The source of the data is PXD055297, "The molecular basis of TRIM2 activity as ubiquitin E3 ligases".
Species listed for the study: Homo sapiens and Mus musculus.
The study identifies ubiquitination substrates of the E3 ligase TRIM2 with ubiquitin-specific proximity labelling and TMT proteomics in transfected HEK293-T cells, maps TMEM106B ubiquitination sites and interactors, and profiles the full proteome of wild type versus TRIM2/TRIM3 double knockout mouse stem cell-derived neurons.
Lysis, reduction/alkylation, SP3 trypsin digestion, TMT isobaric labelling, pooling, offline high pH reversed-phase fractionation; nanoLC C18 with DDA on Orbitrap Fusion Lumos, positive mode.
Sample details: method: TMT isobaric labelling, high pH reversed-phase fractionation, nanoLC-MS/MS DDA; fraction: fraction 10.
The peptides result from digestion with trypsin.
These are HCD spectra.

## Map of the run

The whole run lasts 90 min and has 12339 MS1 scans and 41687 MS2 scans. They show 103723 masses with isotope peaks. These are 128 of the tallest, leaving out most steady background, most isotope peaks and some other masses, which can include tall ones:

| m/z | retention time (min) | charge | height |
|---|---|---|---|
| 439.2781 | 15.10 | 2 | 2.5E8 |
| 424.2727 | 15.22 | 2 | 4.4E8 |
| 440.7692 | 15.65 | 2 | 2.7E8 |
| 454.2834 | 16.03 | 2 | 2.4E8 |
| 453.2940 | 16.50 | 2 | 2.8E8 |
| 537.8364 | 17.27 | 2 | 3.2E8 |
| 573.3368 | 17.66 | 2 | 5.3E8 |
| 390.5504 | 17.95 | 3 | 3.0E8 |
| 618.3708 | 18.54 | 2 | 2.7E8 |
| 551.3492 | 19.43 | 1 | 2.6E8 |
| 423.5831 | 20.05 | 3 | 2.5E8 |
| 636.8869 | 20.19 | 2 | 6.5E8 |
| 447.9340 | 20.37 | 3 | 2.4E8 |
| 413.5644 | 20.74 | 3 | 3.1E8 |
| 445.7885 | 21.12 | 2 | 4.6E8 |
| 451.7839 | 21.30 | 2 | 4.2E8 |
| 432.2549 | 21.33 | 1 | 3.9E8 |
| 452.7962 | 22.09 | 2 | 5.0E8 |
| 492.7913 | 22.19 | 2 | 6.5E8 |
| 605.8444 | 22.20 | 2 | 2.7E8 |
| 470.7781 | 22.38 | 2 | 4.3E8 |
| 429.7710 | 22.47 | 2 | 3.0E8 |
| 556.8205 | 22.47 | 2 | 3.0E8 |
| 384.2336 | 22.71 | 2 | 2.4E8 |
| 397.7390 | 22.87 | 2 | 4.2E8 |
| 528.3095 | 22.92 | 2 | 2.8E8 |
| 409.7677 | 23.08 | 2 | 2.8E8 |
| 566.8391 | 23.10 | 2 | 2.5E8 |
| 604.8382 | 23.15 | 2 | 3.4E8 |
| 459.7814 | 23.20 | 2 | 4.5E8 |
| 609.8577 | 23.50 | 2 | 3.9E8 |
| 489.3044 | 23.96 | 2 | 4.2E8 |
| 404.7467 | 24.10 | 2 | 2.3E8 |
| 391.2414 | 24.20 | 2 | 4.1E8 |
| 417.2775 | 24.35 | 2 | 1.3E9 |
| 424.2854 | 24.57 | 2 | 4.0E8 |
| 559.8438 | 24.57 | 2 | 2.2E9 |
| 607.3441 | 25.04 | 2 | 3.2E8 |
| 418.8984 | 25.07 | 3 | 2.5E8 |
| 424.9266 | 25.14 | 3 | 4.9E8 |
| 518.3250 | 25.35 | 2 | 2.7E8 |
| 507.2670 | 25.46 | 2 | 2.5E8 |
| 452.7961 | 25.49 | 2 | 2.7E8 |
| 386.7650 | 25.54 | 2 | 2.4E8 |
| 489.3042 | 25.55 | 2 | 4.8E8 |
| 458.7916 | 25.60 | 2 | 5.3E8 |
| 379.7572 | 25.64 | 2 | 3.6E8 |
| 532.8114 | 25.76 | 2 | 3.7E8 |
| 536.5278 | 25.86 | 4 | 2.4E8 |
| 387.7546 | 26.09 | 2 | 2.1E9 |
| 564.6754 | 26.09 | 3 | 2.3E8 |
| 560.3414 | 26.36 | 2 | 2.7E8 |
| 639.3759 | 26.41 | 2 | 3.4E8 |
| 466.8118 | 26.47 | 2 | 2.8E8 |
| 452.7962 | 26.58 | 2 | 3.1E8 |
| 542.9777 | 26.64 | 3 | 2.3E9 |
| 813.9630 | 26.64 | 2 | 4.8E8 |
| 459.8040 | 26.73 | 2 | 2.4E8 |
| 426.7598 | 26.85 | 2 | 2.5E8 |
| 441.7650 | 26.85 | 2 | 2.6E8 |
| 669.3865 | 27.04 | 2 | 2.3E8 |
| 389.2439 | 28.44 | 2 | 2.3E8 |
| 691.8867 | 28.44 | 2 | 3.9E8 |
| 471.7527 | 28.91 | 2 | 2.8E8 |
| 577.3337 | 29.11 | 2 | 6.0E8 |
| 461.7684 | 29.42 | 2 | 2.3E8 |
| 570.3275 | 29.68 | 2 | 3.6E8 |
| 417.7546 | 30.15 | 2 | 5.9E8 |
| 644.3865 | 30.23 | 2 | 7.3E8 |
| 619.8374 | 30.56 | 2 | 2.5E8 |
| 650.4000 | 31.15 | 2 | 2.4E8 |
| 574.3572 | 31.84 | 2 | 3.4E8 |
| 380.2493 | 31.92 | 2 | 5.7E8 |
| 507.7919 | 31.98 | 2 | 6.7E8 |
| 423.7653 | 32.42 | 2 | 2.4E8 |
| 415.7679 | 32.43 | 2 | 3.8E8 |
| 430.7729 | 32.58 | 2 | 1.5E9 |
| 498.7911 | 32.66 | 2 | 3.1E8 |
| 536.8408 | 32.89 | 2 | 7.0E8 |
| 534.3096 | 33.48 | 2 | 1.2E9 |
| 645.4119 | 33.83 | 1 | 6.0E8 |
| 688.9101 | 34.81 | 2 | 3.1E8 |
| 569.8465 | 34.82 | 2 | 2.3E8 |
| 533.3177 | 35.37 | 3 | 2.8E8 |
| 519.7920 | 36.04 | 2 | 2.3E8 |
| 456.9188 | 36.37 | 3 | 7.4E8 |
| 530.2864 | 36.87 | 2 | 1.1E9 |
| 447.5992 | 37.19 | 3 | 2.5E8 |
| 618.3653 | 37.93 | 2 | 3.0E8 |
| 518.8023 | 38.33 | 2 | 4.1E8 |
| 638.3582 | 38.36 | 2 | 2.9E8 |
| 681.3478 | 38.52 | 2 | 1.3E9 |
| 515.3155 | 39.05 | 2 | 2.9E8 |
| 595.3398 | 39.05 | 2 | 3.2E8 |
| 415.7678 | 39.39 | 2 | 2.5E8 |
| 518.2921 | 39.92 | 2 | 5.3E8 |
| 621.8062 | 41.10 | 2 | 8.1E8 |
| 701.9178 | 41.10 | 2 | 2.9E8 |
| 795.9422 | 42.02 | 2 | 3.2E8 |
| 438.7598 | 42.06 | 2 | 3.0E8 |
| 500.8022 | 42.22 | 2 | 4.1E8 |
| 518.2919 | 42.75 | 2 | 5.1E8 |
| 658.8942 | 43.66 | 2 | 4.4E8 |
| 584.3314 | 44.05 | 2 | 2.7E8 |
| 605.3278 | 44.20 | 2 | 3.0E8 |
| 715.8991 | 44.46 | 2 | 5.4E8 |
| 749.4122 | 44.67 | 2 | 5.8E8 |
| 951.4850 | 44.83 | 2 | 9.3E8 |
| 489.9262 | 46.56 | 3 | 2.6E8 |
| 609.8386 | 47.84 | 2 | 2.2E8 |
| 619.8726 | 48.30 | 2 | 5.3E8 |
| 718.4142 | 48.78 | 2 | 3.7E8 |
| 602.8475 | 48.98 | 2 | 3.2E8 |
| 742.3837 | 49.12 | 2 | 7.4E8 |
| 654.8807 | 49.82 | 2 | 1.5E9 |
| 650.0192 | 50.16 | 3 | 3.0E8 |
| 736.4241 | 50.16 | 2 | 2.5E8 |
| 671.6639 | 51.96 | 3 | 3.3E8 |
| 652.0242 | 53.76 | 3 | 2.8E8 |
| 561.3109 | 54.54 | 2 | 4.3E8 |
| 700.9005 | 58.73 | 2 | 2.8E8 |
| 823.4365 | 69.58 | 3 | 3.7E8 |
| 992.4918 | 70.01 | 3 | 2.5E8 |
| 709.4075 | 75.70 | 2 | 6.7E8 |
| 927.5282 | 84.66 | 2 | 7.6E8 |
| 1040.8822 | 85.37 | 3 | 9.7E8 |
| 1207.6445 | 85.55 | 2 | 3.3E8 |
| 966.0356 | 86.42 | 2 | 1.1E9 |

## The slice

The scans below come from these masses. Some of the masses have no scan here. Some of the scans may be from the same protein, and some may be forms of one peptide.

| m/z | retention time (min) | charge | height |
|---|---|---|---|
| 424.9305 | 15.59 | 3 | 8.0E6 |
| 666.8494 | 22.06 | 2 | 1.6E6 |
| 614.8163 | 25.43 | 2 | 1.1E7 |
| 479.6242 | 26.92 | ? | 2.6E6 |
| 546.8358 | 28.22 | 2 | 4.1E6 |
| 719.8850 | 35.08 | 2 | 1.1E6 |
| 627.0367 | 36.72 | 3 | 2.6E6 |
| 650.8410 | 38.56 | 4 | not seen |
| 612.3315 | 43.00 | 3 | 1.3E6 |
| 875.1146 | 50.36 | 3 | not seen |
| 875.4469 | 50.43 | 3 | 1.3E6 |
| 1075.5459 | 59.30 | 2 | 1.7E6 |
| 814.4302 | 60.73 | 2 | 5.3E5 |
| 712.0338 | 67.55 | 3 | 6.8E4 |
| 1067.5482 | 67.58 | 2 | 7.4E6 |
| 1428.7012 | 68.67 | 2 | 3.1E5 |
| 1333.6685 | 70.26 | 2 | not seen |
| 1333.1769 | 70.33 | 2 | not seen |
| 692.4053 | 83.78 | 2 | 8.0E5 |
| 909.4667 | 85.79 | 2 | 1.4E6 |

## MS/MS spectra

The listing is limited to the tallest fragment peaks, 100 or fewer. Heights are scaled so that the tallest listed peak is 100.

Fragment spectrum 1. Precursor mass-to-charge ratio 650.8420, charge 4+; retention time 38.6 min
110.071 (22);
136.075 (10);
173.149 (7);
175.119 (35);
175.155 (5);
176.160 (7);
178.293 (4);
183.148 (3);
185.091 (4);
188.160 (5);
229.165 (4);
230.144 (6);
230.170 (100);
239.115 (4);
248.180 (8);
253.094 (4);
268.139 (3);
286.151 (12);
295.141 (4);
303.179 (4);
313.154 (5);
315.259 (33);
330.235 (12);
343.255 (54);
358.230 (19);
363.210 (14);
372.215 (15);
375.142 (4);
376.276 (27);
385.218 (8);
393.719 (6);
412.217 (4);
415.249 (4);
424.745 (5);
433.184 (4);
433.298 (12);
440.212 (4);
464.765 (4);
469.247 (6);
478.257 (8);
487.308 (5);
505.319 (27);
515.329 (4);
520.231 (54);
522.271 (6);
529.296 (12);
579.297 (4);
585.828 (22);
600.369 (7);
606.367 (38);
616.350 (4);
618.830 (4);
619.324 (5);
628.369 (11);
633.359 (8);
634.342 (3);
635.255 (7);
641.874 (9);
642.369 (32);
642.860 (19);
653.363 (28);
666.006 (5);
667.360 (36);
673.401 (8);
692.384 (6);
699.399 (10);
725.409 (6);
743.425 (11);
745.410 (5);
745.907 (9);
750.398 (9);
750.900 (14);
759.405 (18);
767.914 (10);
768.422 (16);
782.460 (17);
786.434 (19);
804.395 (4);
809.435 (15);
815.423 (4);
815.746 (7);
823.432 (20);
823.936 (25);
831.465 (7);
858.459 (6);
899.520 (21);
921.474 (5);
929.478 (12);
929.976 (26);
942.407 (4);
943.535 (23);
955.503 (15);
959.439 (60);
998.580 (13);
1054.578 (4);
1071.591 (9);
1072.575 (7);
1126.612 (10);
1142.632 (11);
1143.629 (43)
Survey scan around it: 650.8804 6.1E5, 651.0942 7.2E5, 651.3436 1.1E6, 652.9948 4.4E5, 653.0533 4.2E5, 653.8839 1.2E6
First choice: (+229.16)-YEGIRPAPGYPSQPDHTEK(+229.16) (prob. 0.99)
From: Methionine synthase (Mtr, A6H5Y3)
Labelled peaks:
imm H	110.07
imm Y	136.08
cleaved tag	230.17
int(PSQ-H2O)	295.14
int(PSQ)	313.15
y4-H2O++	363.21
y4++	372.22
y1	376.28
b5++	424.75
y6-H2O++	469.25
y6++	478.26
y2-H2O	487.31
y2	505.32
b3	579.30
b9++	585.83
y3	606.37
b10++	667.36
b4	692.38
y4-H2O	725.41
y4	743.43
b12-H2O++	750.40
b12-H2O++ iso1	750.90
b12++	759.41
b13++	823.43
b13++ iso1	823.94
b5-NH3	831.47
y5	858.46
b15++	929.48
b15++ iso1	929.98
y6	955.50
Likely co-fragmented peptide: (+229.16)-QGNVASLVQR (2+), giving y1 175.12, y2 303.18, b2 415.25, y4 515.33, b3 529.30, y6 673.40, b5 699.40, b6 786.43, b7 899.52, y9 943.54, b8 998.58

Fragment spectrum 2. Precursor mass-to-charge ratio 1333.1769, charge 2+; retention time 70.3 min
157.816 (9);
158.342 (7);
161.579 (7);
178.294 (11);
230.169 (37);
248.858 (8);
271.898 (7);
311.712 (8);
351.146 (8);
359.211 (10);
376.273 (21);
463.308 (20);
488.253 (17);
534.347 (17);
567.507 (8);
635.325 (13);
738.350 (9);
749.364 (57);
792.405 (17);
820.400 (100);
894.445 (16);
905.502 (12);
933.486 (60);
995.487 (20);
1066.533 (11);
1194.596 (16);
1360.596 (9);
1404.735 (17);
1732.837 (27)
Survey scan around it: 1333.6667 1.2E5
First choice: (+229.16)-EEFNALPAC(+57.02)PIQATC(+57.02)EAASK(+229.16) (prob. 0.99)
From: Receptor-type tyrosine-protein phosphatase alpha (Ptpra, P18052)
Labelled peaks:
cleaved tag	230.17
b1	359.21
y1	376.27
y2	463.31
b2	488.25
y3	534.35
b3	635.33
b4	749.36
a5	792.41
b5	820.40
y6	894.45
b6	933.49
y7	995.49
y8	1066.53
y9	1194.60
y11	1404.74
y14	1732.84

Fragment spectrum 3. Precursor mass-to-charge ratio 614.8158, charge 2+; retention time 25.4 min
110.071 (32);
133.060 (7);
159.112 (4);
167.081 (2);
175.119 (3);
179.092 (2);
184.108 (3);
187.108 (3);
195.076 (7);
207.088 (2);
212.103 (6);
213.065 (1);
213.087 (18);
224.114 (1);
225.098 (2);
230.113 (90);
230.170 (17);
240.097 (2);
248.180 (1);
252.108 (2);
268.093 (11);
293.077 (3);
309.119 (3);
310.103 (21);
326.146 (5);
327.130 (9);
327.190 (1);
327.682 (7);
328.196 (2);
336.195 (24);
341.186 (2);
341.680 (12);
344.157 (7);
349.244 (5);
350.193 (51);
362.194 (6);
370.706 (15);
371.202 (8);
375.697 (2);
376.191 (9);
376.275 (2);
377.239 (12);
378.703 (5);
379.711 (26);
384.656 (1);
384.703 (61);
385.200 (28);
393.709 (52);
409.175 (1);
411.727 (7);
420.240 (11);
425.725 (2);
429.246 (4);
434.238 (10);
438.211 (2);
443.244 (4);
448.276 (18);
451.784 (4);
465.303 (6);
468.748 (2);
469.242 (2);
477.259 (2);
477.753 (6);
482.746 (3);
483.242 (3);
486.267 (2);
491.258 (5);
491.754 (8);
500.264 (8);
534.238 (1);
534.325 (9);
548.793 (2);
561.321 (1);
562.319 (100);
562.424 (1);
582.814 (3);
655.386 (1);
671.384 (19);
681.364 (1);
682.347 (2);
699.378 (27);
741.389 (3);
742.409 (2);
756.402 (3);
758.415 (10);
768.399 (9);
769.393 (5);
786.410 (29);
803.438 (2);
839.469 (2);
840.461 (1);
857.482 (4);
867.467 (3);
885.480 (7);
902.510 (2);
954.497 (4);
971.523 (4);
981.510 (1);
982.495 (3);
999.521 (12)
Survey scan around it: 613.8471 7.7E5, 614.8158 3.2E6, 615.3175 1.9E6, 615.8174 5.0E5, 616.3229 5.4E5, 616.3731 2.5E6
First choice: (+229.16)-FANHSVNPN (prob. 0.99)
From: Histone-lysine N-methyltransferase EZH2 (Ezh2, Q61188) (or a close relative)
Labelled peaks:
imm H	110.07
y1	133.06
int(SV-CO)	159.11
int(SV)	187.11
int(HS-H2O)	207.09
y2-H2O	212.10
y2-NH3	213.09
int(NH-CO)	224.11
int(HS)	225.10
y2	230.11
cleaved tag	230.17
int(NH)	252.11
y3-H2O	326.15
y3-NH3	327.13
b4-H2O++	341.19
b4-NH3++	341.68
y3	344.16
a1	349.24
b4++	350.19
b1	377.24
b5-H2O++	384.70
b5++	393.71
b6-H2O++	434.24
int(NHSV)	438.21
b6++	443.24
b2	448.28
b7-H2O++	491.26
b7-NH3++	491.75
b7++	500.26
a3	534.33
b8++	548.79
b3	562.32
a4	671.38
b4-H2O	681.36
b4-NH3	682.35
b4	699.38
a5	758.42
b5-H2O	768.40
b5	786.41
a6	857.48
b6-H2O	867.47
b6	885.48
a7	971.52
b7-H2O	981.51
b7-NH3	982.50
b7	999.52

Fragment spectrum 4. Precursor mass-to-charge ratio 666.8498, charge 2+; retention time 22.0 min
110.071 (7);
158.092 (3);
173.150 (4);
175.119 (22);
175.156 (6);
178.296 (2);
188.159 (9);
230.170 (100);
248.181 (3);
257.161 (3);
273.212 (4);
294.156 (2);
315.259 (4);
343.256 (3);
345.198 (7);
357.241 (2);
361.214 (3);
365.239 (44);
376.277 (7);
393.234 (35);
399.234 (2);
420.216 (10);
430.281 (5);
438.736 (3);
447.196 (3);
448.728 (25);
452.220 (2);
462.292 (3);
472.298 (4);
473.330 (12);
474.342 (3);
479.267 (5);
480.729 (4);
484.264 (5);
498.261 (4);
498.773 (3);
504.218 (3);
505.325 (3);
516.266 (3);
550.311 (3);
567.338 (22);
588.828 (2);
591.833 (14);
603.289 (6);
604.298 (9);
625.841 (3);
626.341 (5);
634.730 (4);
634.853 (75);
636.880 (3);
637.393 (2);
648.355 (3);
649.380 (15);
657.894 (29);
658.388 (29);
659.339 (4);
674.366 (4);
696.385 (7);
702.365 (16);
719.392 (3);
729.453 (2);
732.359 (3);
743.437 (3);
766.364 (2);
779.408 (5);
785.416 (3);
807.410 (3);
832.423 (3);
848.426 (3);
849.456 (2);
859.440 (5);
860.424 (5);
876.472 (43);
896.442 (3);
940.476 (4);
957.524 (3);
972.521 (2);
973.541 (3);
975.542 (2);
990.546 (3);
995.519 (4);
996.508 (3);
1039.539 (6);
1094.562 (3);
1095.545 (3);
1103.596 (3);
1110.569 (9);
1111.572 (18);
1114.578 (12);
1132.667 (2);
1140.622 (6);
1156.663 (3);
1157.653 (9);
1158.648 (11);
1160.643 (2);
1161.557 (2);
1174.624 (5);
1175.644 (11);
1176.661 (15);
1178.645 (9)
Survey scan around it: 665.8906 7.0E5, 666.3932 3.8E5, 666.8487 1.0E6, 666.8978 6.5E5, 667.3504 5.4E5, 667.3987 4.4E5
First choice: (+229.16)-YPM(+15.99)EHGVVR (prob. 0.99)
From: Beta-centractin (Actr1b, Q8R5C5)
Labelled peaks:
imm H	110.07
y1-NH3	158.09
y1	175.12
cleaved tag	230.17
y2-NH3	257.16
a1	365.24
b1	393.23
y4	430.28
b5++	452.22
a2	462.29
b6++	480.73
y5-NH3	550.31
y5	567.34
precursor-CH4SO++	634.85
y6	696.39
b4	766.36
y8-CH4SO	876.47
y8	940.48
b7-CH4SO	995.52

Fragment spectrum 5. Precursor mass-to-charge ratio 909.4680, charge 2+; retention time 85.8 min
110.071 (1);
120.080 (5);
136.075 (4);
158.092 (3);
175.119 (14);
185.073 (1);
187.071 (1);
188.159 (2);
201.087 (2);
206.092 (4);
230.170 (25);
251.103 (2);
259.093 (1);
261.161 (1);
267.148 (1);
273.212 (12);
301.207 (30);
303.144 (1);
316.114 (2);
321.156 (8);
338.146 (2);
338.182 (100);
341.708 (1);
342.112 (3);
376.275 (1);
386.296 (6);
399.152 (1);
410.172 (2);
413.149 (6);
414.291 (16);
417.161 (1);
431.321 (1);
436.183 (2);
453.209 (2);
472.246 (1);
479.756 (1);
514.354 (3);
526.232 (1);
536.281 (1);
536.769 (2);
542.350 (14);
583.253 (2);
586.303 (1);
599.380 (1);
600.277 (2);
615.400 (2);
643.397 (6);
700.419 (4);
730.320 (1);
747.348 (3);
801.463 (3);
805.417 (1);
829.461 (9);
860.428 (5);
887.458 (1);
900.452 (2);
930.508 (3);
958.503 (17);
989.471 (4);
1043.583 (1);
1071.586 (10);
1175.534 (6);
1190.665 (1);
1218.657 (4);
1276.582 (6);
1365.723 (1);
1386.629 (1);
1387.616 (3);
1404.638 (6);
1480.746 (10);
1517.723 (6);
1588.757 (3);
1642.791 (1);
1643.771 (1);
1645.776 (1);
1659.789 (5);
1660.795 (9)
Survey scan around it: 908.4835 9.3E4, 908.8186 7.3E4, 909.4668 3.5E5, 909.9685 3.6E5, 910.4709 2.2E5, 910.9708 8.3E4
First choice: (+229.16)-AIQTGEELFFDYR (prob. 0.99)
From: Histone-lysine N-methyltransferase EZH2 (Ezh2, Q61188)
Labelled peaks:
imm F	120.08
imm Y	136.08
y1-NH3	158.09
y1	175.12
int(GE)	187.07
cleaved tag	230.17
int(EE)	259.09
int(LF)	261.16
a1	273.21
b1	301.21
int(GEE)	316.11
y2-NH3	321.16
y2	338.18
a2	386.30
int(FFD)	410.17
b2	414.29
int(TGEE)	417.16
y3-NH3	436.18
y3	453.21
a3	514.35
b3	542.35
y4-NH3	583.25
y4	600.28
a4	615.40
b4	643.40
b5	700.42
y5-NH3	730.32
y5	747.35
a6	801.46
b6	829.46
y6	860.43
a7	930.51
b7	958.50
y7	989.47
b8	1071.59
y9	1175.53
a9	1190.67
b9	1218.66
y10	1276.58
b10	1365.72
y11-H2O	1386.63
y11-NH3	1387.62
y11	1404.64
b11	1480.75
y12	1517.72

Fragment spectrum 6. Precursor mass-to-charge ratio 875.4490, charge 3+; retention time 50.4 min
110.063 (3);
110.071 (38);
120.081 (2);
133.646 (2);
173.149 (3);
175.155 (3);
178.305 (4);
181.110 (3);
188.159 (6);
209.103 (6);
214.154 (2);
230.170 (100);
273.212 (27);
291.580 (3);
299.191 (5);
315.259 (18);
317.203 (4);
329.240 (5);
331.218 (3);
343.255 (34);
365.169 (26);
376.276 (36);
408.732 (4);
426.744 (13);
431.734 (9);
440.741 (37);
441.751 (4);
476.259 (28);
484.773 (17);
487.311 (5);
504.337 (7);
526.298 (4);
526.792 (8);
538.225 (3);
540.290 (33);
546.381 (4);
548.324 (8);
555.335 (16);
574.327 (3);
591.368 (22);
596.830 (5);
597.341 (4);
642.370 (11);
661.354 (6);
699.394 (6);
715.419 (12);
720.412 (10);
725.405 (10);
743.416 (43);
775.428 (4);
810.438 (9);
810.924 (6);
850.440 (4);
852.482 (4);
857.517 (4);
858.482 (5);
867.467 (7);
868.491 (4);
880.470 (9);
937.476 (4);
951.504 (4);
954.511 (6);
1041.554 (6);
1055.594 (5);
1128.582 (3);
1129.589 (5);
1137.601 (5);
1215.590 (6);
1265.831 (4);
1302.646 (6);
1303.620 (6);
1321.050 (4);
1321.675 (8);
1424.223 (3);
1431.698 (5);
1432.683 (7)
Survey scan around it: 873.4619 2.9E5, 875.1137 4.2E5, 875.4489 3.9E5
First choice: (+229.16)-IPDSTHAQLESSSSSFESQK(+229.16) isolated at M+1 (prob. 0.99)
From: Regulating synaptic membrane exocytosis protein 2 (Rims2, Q9EQZ7)
Labelled peaks:
imm H	110.07
imm F	120.08
int(HA-CO)	181.11
int(HA)	209.10
cleaved tag	230.17
a1	315.26
b1	343.26
y1	376.28
b6-H2O++	431.73
b6++	440.74
b7++	476.26
y2-NH3	487.31
y2	504.34
int(PDSTH)	538.23
b8++	540.29
b3	555.34
y3	591.37
b9++	596.83
b4	642.37
b10++	661.35
a5	715.42
y4	720.41
b5-H2O	725.41
b5	743.42
a6	852.48
b6	880.47
y6-NH3	937.48
b7	951.50
y6	954.51
y7	1041.55
y8	1128.58
y8 iso1	1129.59
y10	1302.65
y11	1431.70

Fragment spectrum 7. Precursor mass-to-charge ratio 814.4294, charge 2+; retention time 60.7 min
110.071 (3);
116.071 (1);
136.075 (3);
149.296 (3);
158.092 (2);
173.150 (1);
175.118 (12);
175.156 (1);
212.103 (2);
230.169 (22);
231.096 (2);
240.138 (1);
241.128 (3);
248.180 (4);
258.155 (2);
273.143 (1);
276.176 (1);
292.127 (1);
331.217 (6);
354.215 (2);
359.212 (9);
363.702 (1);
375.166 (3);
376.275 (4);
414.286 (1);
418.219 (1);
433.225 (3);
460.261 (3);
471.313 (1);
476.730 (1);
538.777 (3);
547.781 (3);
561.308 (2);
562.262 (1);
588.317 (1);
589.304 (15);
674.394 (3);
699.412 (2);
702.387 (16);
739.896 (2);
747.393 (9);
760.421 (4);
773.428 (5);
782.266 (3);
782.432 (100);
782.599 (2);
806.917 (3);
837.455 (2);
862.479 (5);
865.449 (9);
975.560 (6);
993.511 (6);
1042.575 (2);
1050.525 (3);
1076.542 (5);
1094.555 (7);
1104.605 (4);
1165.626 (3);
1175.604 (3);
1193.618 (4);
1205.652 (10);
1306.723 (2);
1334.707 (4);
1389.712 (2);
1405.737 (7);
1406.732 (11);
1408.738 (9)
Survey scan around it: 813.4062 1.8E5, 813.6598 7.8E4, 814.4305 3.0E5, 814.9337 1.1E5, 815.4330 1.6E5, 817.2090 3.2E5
First choice: (+229.16)-ETEIYQTVLM(+15.99)R (prob. 0.99)
From: Bone morphogenetic protein receptor type-1A (Bmpr1a, P36895) (or a close relative)
Labelled peaks:
imm Y	136.08
y1-NH3	158.09
y1	175.12
cleaved tag	230.17
y2-CH4SO	258.16
a1	331.22
b1	359.21
b2	460.26
a3	561.31
b3	589.30
a4	674.39
y6-CH4SO	699.41
b4	702.39
precursor-CH4SO++	782.43
a5	837.46
y7-CH4SO	862.48
b5	865.45
y8-CH4SO	975.56
b6	993.51
b7-H2O	1076.54
b7	1094.56
y9-CH4SO	1104.61
a8	1165.63
b8-H2O	1175.60
b8	1193.62
y10-CH4SO	1205.65

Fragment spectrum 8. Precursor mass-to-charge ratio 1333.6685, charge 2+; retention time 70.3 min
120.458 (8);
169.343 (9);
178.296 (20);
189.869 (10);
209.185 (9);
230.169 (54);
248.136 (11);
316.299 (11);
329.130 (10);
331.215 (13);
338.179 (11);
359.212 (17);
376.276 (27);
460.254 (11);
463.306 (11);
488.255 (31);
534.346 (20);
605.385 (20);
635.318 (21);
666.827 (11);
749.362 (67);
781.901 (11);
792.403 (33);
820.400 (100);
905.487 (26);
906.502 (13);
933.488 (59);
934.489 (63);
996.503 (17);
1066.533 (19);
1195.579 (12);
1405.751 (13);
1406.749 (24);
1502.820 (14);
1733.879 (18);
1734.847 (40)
First choice: (+229.16)-EEFNALPAC(+57.02)PIQATC(+57.02)EAASK(+229.16) isolated at M+1 (prob. 0.55); else (+229.16)-EEFNALPAC(+57.02)PIQ(+0.98)ATC(+57.02)EAASK(+229.16) (prob. 0.45)
Either deamidation, or the instrument picked a heavier isotope.
From: Receptor-type tyrosine-protein phosphatase alpha (Ptpra, P18052)
Labelled peaks (top candidate):
cleaved tag	230.17
a1	331.22
b1	359.21
y1	376.28
a2	460.25
y2	463.31
b2	488.26
y3	534.35
y4	605.39
b3	635.32
b4	749.36
a5	792.40
b5	820.40
a6	905.49
b6	933.49
b6 iso1	934.49
y8	1066.53

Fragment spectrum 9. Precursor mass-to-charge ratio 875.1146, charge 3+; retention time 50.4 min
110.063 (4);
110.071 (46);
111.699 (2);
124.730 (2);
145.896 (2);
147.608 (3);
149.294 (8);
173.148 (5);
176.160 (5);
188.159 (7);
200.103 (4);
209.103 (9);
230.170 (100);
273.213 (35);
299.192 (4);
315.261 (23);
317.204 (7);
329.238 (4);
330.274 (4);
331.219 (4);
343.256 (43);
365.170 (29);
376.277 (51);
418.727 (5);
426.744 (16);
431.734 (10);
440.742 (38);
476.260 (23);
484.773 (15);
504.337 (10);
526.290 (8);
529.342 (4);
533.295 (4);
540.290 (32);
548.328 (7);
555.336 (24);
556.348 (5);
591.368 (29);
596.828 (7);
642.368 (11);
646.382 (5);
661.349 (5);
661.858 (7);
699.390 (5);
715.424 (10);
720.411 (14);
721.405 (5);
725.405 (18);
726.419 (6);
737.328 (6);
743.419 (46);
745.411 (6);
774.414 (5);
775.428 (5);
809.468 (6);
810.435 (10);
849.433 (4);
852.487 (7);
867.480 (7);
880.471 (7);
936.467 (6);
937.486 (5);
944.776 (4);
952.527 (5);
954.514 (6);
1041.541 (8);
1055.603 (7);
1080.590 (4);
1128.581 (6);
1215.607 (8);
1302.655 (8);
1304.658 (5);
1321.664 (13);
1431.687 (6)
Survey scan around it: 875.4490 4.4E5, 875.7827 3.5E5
First choice: (+229.16)-IPDSTHAQLESSSSSFESQK(+229.16) (prob. 0.99)
From: Regulating synaptic membrane exocytosis protein 2 (Rims2, Q9EQZ7)
Labelled peaks:
imm H	110.07
int(AQ)	200.10
int(HA)	209.10
cleaved tag	230.17
a1	315.26
b1	343.26
y1	376.28
b6-H2O++	431.73
b6++	440.74
b7++	476.26
y2	504.34
b8++	540.29
b3	555.34
y3	591.37
b9++	596.83
b4	642.37
b10++	661.35
a5	715.42
y4	720.41
b5-H2O	725.41
b5	743.42
y5	867.48
b6	880.47
y6-NH3	937.49
y6	954.51
y7	1041.54
y8	1128.58
y9	1215.61
y11	1431.69

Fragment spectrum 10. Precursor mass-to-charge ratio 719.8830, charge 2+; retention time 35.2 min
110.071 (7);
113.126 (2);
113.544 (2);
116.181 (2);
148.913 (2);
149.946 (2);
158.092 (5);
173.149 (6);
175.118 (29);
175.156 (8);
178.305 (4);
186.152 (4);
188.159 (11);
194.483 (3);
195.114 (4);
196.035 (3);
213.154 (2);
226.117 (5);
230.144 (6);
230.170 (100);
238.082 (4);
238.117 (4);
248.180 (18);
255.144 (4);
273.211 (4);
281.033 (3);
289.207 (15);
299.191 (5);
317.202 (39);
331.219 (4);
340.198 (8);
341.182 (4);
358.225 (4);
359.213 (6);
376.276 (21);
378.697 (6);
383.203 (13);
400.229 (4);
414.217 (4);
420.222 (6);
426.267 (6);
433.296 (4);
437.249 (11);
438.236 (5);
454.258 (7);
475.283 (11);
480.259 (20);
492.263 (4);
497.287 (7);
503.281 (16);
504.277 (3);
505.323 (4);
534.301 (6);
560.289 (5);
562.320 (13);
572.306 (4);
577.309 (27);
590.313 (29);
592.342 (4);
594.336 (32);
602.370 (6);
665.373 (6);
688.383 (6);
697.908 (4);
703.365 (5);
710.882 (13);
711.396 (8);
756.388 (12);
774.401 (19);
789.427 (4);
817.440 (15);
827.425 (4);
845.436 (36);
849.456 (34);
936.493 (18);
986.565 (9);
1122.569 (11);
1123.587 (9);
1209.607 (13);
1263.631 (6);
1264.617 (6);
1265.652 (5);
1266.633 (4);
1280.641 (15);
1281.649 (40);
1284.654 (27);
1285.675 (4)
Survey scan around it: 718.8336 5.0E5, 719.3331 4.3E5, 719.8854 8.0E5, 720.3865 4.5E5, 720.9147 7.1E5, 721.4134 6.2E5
First choice: (+229.16)-SWSPSAPPPQR (prob. 0.99)
From: Regulating synaptic membrane exocytosis protein 2 (Rims2, Q9EQZ7)
Labelled peaks:
y1-NH3	158.09
y1	175.12
int(PP)	195.11
int(PQ)	226.12
cleaved tag	230.17
a1	289.21
b1	317.20
y3-NH3	383.20
y3	400.23
int(PPPQ)	420.22
a2	475.28
y4-NH3	480.26
y4	497.29
b2	503.28
a3	562.32
b3-H2O	572.31
y5-NH3	577.31
b3	590.31
y5	594.34
y6	665.37
precursor-H2O++	710.88
b5-H2O	756.39
b5	774.40
a6	817.44
b6-H2O	827.43
b6	845.44
y8	849.46
y9	936.49
y10	1122.57

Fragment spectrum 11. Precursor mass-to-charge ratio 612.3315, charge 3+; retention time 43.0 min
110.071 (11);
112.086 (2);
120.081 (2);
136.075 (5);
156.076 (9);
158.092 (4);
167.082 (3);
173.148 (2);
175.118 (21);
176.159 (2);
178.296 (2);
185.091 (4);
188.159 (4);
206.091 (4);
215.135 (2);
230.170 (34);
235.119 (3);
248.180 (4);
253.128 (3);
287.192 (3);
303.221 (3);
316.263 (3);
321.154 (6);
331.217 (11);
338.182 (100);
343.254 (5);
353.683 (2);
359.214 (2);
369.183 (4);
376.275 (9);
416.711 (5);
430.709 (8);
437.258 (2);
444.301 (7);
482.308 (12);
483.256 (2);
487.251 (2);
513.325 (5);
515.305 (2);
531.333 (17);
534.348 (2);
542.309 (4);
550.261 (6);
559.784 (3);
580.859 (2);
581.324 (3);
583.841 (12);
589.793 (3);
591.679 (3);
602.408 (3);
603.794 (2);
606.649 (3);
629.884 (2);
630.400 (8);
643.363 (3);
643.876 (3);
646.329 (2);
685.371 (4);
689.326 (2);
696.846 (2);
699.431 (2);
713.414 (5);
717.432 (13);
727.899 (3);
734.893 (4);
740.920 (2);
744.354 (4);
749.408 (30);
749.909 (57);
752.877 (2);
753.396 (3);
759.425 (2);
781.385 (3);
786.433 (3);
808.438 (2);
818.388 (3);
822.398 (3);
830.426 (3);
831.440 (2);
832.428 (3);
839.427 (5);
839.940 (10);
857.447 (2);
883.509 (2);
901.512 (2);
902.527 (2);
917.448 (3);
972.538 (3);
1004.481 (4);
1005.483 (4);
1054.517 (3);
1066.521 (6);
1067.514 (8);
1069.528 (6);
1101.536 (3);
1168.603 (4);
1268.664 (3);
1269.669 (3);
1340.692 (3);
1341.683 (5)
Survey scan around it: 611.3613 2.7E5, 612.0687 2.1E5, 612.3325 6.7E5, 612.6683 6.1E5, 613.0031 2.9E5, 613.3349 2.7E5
First choice: (+229.16)-TLSVSPSVERPDYR (prob. 0.99)
From: Methionine synthase (Mtr, A6H5Y3)
Labelled peaks:
imm R-NH3	112.09
imm Y	136.08
y1-NH3	158.09
int(SP-H2O)	167.08
y1	175.12
int(SP)	185.09
cleaved tag	230.17
a1	303.22
y2-NH3	321.15
b1	331.22
y2	338.18
y5++	353.68
b2	444.30
b3-H2O	513.33
b3	531.33
y4	550.26
y9++	559.78
a4	602.41
precursor-NH3+++	606.65
b4	630.40
b10++	643.36
b5	717.43
b12++	749.41
b7-H2O	883.51
b7	901.51
y7-NH3	917.45
y8-NH3	1004.48
y8-NH3 iso1	1005.48
y9-NH3	1101.54

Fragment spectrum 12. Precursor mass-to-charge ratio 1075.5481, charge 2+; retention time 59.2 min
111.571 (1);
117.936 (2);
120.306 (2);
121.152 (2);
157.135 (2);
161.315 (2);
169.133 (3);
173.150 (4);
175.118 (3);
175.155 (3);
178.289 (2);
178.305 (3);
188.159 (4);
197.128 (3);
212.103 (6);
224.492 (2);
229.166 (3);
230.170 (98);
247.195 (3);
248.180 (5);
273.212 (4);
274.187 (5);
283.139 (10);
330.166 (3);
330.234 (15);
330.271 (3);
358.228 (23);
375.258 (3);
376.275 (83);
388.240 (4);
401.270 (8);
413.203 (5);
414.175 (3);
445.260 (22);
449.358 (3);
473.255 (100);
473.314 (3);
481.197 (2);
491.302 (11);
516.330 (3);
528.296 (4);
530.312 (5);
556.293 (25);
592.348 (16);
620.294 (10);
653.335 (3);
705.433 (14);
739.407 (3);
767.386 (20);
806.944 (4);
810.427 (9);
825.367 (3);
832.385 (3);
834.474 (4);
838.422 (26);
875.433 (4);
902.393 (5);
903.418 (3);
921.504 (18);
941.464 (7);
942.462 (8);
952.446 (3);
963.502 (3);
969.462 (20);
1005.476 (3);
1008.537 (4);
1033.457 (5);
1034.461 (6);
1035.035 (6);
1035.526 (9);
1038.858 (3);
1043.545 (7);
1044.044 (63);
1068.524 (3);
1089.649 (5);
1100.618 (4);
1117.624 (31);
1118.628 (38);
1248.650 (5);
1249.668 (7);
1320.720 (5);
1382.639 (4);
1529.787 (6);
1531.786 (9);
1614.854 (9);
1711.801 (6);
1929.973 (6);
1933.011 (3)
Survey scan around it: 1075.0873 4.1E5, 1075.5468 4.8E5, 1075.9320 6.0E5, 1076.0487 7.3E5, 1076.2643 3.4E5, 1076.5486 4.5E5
First choice: (+229.16)-QDM(+15.99)PNAMPVSELTDK(+229.16) (prob. 0.95)
From: ADP-ribosylation factor 5 (Arf5, P84084)
Labelled peaks:
cleaved tag	230.17
int(PNA)	283.14
int(SEL)	330.17
a1	330.23
b1	358.23
y1	376.28
int(PVSE)	413.20
a2	445.26
b2	473.26
y2	491.30
b3-CH4SO	556.29
y3	592.35
b3	620.29
y4	705.43
b5-CH4SO	767.39
y5	834.47
b6-CH4SO	838.42
y6	921.50
b7-CH4SO	969.46
b7	1033.46
b7 iso1	1034.46
precursor-CH4SO++	1043.55
y8	1117.62
y8 iso1	1118.63

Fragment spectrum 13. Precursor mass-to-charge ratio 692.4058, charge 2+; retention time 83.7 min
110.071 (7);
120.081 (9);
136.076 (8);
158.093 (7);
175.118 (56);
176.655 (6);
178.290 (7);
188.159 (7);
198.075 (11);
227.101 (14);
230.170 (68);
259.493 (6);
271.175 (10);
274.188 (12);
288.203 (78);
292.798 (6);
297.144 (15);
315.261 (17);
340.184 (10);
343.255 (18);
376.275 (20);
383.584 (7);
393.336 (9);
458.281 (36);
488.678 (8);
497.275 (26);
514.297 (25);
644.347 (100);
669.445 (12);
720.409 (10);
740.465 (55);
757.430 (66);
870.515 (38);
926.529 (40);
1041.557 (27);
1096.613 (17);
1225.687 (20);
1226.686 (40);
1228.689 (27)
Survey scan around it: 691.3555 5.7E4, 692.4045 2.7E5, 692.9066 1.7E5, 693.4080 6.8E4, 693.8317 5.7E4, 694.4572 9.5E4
First choice: (+229.16)-LDADIIPELR (prob. 0.99)
From: Zinc finger, MYM domain containing 1 (Zmym1, Q3TJB1)
Labelled peaks:
y1-NH3	158.09
y1	175.12
int(PE)	227.10
cleaved tag	230.17
y2-NH3	271.18
y2	288.20
a1	315.26
int(IPE)	340.18
b1	343.26
b2	458.28
y4-NH3	497.28
y4	514.30
b4	644.35
y6	740.47
b5	757.43
b6	870.52
y8	926.53
y9	1041.56
b8	1096.61

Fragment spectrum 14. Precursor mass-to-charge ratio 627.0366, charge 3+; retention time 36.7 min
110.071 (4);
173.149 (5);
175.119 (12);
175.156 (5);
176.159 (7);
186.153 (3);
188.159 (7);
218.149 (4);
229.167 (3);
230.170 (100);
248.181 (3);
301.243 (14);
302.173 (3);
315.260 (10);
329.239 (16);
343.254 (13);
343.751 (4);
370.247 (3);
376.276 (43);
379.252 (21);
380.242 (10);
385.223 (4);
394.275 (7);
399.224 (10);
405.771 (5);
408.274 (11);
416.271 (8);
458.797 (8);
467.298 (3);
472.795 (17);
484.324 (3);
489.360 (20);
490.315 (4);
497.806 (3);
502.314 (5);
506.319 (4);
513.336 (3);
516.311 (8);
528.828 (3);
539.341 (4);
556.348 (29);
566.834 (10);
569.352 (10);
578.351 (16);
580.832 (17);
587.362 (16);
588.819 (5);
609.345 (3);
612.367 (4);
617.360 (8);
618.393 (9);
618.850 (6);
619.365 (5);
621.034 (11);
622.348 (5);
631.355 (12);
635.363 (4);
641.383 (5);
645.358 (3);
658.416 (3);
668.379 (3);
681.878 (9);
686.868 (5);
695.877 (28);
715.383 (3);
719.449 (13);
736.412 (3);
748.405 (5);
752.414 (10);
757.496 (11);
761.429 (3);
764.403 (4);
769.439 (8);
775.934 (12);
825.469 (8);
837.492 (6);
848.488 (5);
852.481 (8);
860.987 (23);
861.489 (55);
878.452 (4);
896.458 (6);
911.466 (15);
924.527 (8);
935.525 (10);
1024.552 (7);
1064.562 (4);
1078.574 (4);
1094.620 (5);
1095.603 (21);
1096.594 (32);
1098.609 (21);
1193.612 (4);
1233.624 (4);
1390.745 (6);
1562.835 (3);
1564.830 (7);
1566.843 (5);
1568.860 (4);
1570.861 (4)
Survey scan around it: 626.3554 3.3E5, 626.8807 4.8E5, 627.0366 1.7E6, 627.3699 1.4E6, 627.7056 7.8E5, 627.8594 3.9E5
First choice: (+229.16)-VK(+229.16)EESETEIK(+229.16) (prob. 0.99)
From: AT-rich interactive domain-containing protein 4B (Arid4b, A2CG63)
Labelled peaks:
cleaved tag	230.17
a1	301.24
b1	329.24
b2++	343.75
y1	376.28
b3++	408.27
b4++	472.80
y2	489.36
b5++	516.31
b6++	580.83
precursor-H2O+++	621.03
b7-H2O++	622.35
b7++	631.36
b8-H2O++	686.87
b8++	695.88
y4	719.45
b9++	752.41
y9++	775.93
y5	848.49
y6	935.53
y7	1064.56
y8	1193.61
b8	1390.75

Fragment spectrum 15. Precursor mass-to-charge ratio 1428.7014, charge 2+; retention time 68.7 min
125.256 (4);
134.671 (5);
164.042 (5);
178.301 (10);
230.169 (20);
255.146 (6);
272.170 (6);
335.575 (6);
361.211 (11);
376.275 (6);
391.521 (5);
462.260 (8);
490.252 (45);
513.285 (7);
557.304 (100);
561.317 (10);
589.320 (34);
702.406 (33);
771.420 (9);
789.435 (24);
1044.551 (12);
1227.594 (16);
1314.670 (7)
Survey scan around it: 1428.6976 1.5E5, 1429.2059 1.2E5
First choice: (+229.16)-MEVLSPASPGDLSDGNPSLSDPSTPR isolated at M+1 (prob. 0.90)
From: Myb/SANT-like DNA-binding domain-containing protein 2 (Msantd2, Q6NZR2)
Labelled peaks:
cleaved tag	230.17
y2-NH3	255.15
y2	272.17
b1	361.21
a2	462.26
b2	490.25
y5	557.30
b3	589.32
b4	702.41
b5-H2O	771.42
b5	789.44
b8	1044.55
y12	1227.59

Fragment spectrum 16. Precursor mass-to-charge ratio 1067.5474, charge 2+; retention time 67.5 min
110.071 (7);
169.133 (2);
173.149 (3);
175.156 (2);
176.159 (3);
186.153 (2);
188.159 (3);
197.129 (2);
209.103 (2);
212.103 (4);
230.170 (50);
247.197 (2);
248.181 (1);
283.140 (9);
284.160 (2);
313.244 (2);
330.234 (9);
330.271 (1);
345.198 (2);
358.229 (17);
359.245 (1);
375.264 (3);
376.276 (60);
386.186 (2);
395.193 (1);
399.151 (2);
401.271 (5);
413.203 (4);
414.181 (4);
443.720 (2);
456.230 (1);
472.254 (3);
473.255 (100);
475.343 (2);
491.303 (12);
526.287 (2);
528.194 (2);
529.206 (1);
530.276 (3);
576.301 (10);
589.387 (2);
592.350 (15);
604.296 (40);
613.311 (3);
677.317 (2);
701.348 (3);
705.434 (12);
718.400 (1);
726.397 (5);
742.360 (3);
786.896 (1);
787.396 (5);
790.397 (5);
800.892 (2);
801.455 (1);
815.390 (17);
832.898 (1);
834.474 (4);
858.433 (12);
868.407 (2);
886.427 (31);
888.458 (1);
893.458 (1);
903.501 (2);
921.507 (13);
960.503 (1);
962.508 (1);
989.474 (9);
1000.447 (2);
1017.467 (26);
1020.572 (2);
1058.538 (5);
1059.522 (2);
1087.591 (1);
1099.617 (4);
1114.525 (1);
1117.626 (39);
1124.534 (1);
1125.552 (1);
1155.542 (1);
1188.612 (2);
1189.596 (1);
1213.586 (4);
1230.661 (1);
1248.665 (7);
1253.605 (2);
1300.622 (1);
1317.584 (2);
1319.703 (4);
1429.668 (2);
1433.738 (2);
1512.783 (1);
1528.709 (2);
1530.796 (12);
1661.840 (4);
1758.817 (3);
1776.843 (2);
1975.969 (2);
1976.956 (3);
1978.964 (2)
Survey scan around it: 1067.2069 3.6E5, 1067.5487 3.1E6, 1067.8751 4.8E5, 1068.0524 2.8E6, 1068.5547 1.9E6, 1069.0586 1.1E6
Against scan 12, this peptide measures about 16.00 Da lighter. Recurring here: scan 12's b2, y1, y2, y3, y4, y5, y6 and y8. Shifted by that mass: scan 12's b3 to 604.30, b7 to 1017.47.
First choice: (+229.16)-QDMPNAMPVSELTDK(+229.16) (prob. 0.99)
From: ADP-ribosylation factor 5 (Arf5, P84084)
Labelled peaks:
int(PV-CO)	169.13
int(PV)	197.13
int(PN)	212.10
cleaved tag	230.17
int(PNA)	283.14
int(PVS)	284.16
a1	330.23
b1	358.23
y1-NH3	359.25
y1	376.28
int(PVSE)	413.20
int(MPNA)	414.18
b2-NH3	456.23
b2	473.26
y2	491.30
int(PVSEL)	526.29
a3	576.30
y3	592.35
b3	604.30
b4	701.35
y4	705.43
a5	787.40
b5	815.39
y5	834.47
a6	858.43
b6-H2O	868.41
b6	886.43
y6-H2O	903.50
y6	921.51
a7	989.47
b7-NH3	1000.45
b7	1017.47
y7	1020.57
precursor-H2O++	1058.54
y8-H2O	1099.62
b8	1114.53
y8	1117.63
b9	1213.59
y9-H2O	1230.66
y9	1248.67
b10	1300.62
y10	1319.70
b11	1429.67
y11	1433.74
y12-H2O	1512.78
y12	1530.80
y13	1661.84
b14	1758.82

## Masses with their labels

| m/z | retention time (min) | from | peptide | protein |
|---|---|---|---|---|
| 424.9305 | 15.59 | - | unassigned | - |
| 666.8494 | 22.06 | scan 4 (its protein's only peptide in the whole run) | (+229.16)-YPM(+15.99)EHGVVR | Actr1b (rests on one peptide) |
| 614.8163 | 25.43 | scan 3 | (+229.16)-FANHSVNPN | Ezh2 (or a close relative) |
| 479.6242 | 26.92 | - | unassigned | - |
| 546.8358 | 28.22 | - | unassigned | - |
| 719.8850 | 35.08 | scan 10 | (+229.16)-SWSPSAPPPQR | Rims2 |
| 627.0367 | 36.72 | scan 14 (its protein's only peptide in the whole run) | (+229.16)-VK(+229.16)EESETEIK(+229.16) | Arid4b (rests on one peptide) |
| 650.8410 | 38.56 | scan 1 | (+229.16)-YEGIRPAPGYPSQPDHTEK(+229.16) | Mtr |
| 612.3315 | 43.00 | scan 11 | (+229.16)-TLSVSPSVERPDYR | Mtr |
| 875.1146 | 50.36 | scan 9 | (+229.16)-IPDSTHAQLESSSSSFESQK(+229.16) | Rims2 |
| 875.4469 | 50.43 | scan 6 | (+229.16)-IPDSTHAQLESSSSSFESQK(+229.16) isolated at M+1 | Rims2 |
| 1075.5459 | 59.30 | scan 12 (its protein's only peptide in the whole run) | (+229.16)-QDM(+15.99)PNAMPVSELTDK(+229.16) | Arf5 (rests on one peptide) |
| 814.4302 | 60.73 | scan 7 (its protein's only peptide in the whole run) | (+229.16)-ETEIYQTVLM(+15.99)R | Bmpr1a (or a close relative) (rests on one peptide) |
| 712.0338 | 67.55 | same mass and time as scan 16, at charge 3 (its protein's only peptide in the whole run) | (+229.16)-QDMPNAMPVSELTDK(+229.16) | Arf5 (rests on one peptide) |
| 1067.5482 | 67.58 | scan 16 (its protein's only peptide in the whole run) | (+229.16)-QDMPNAMPVSELTDK(+229.16) | Arf5 (rests on one peptide) |
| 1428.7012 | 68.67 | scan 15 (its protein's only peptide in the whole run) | (+229.16)-MEVLSPASPGDLSDGNPSLSDPSTPR isolated at M+1 | Msantd2 (rests on one peptide) |
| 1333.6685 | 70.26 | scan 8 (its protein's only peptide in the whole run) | (+229.16)-EEFNALPAC(+57.02)PIQATC(+57.02)EAASK(+229.16) isolated at M+1 (uncertain) | Ptpra (rests on one peptide) |
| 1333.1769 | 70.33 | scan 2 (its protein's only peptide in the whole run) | (+229.16)-EEFNALPAC(+57.02)PIQATC(+57.02)EAASK(+229.16) | Ptpra (rests on one peptide) |
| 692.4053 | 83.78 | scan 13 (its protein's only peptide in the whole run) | (+229.16)-LDADIIPELR | Zmym1 (rests on one peptide) |
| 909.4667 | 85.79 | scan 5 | (+229.16)-AIQTGEELFFDYR | Ezh2 |

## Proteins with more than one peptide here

- Scans 1 and 11: 2 peptides of Methionine synthase (Mtr, A6H5Y3). These scans cover residues 139-152 and 1156-1174 of its 1253 residues.
- Scans 3 and 5: 2 peptides of Histone-lysine N-methyltransferase EZH2 (Ezh2, Q61188). These scans cover residues 686-694 and 715-727 of its 746 residues. 1 of the peptides could also come from a close relative.
- Scans 6, 9 and 10: 2 peptides of Regulating synaptic membrane exocytosis protein 2 (Rims2, Q9EQZ7). These scans cover residues 771-790 and 1037-1047 of its 1530 residues.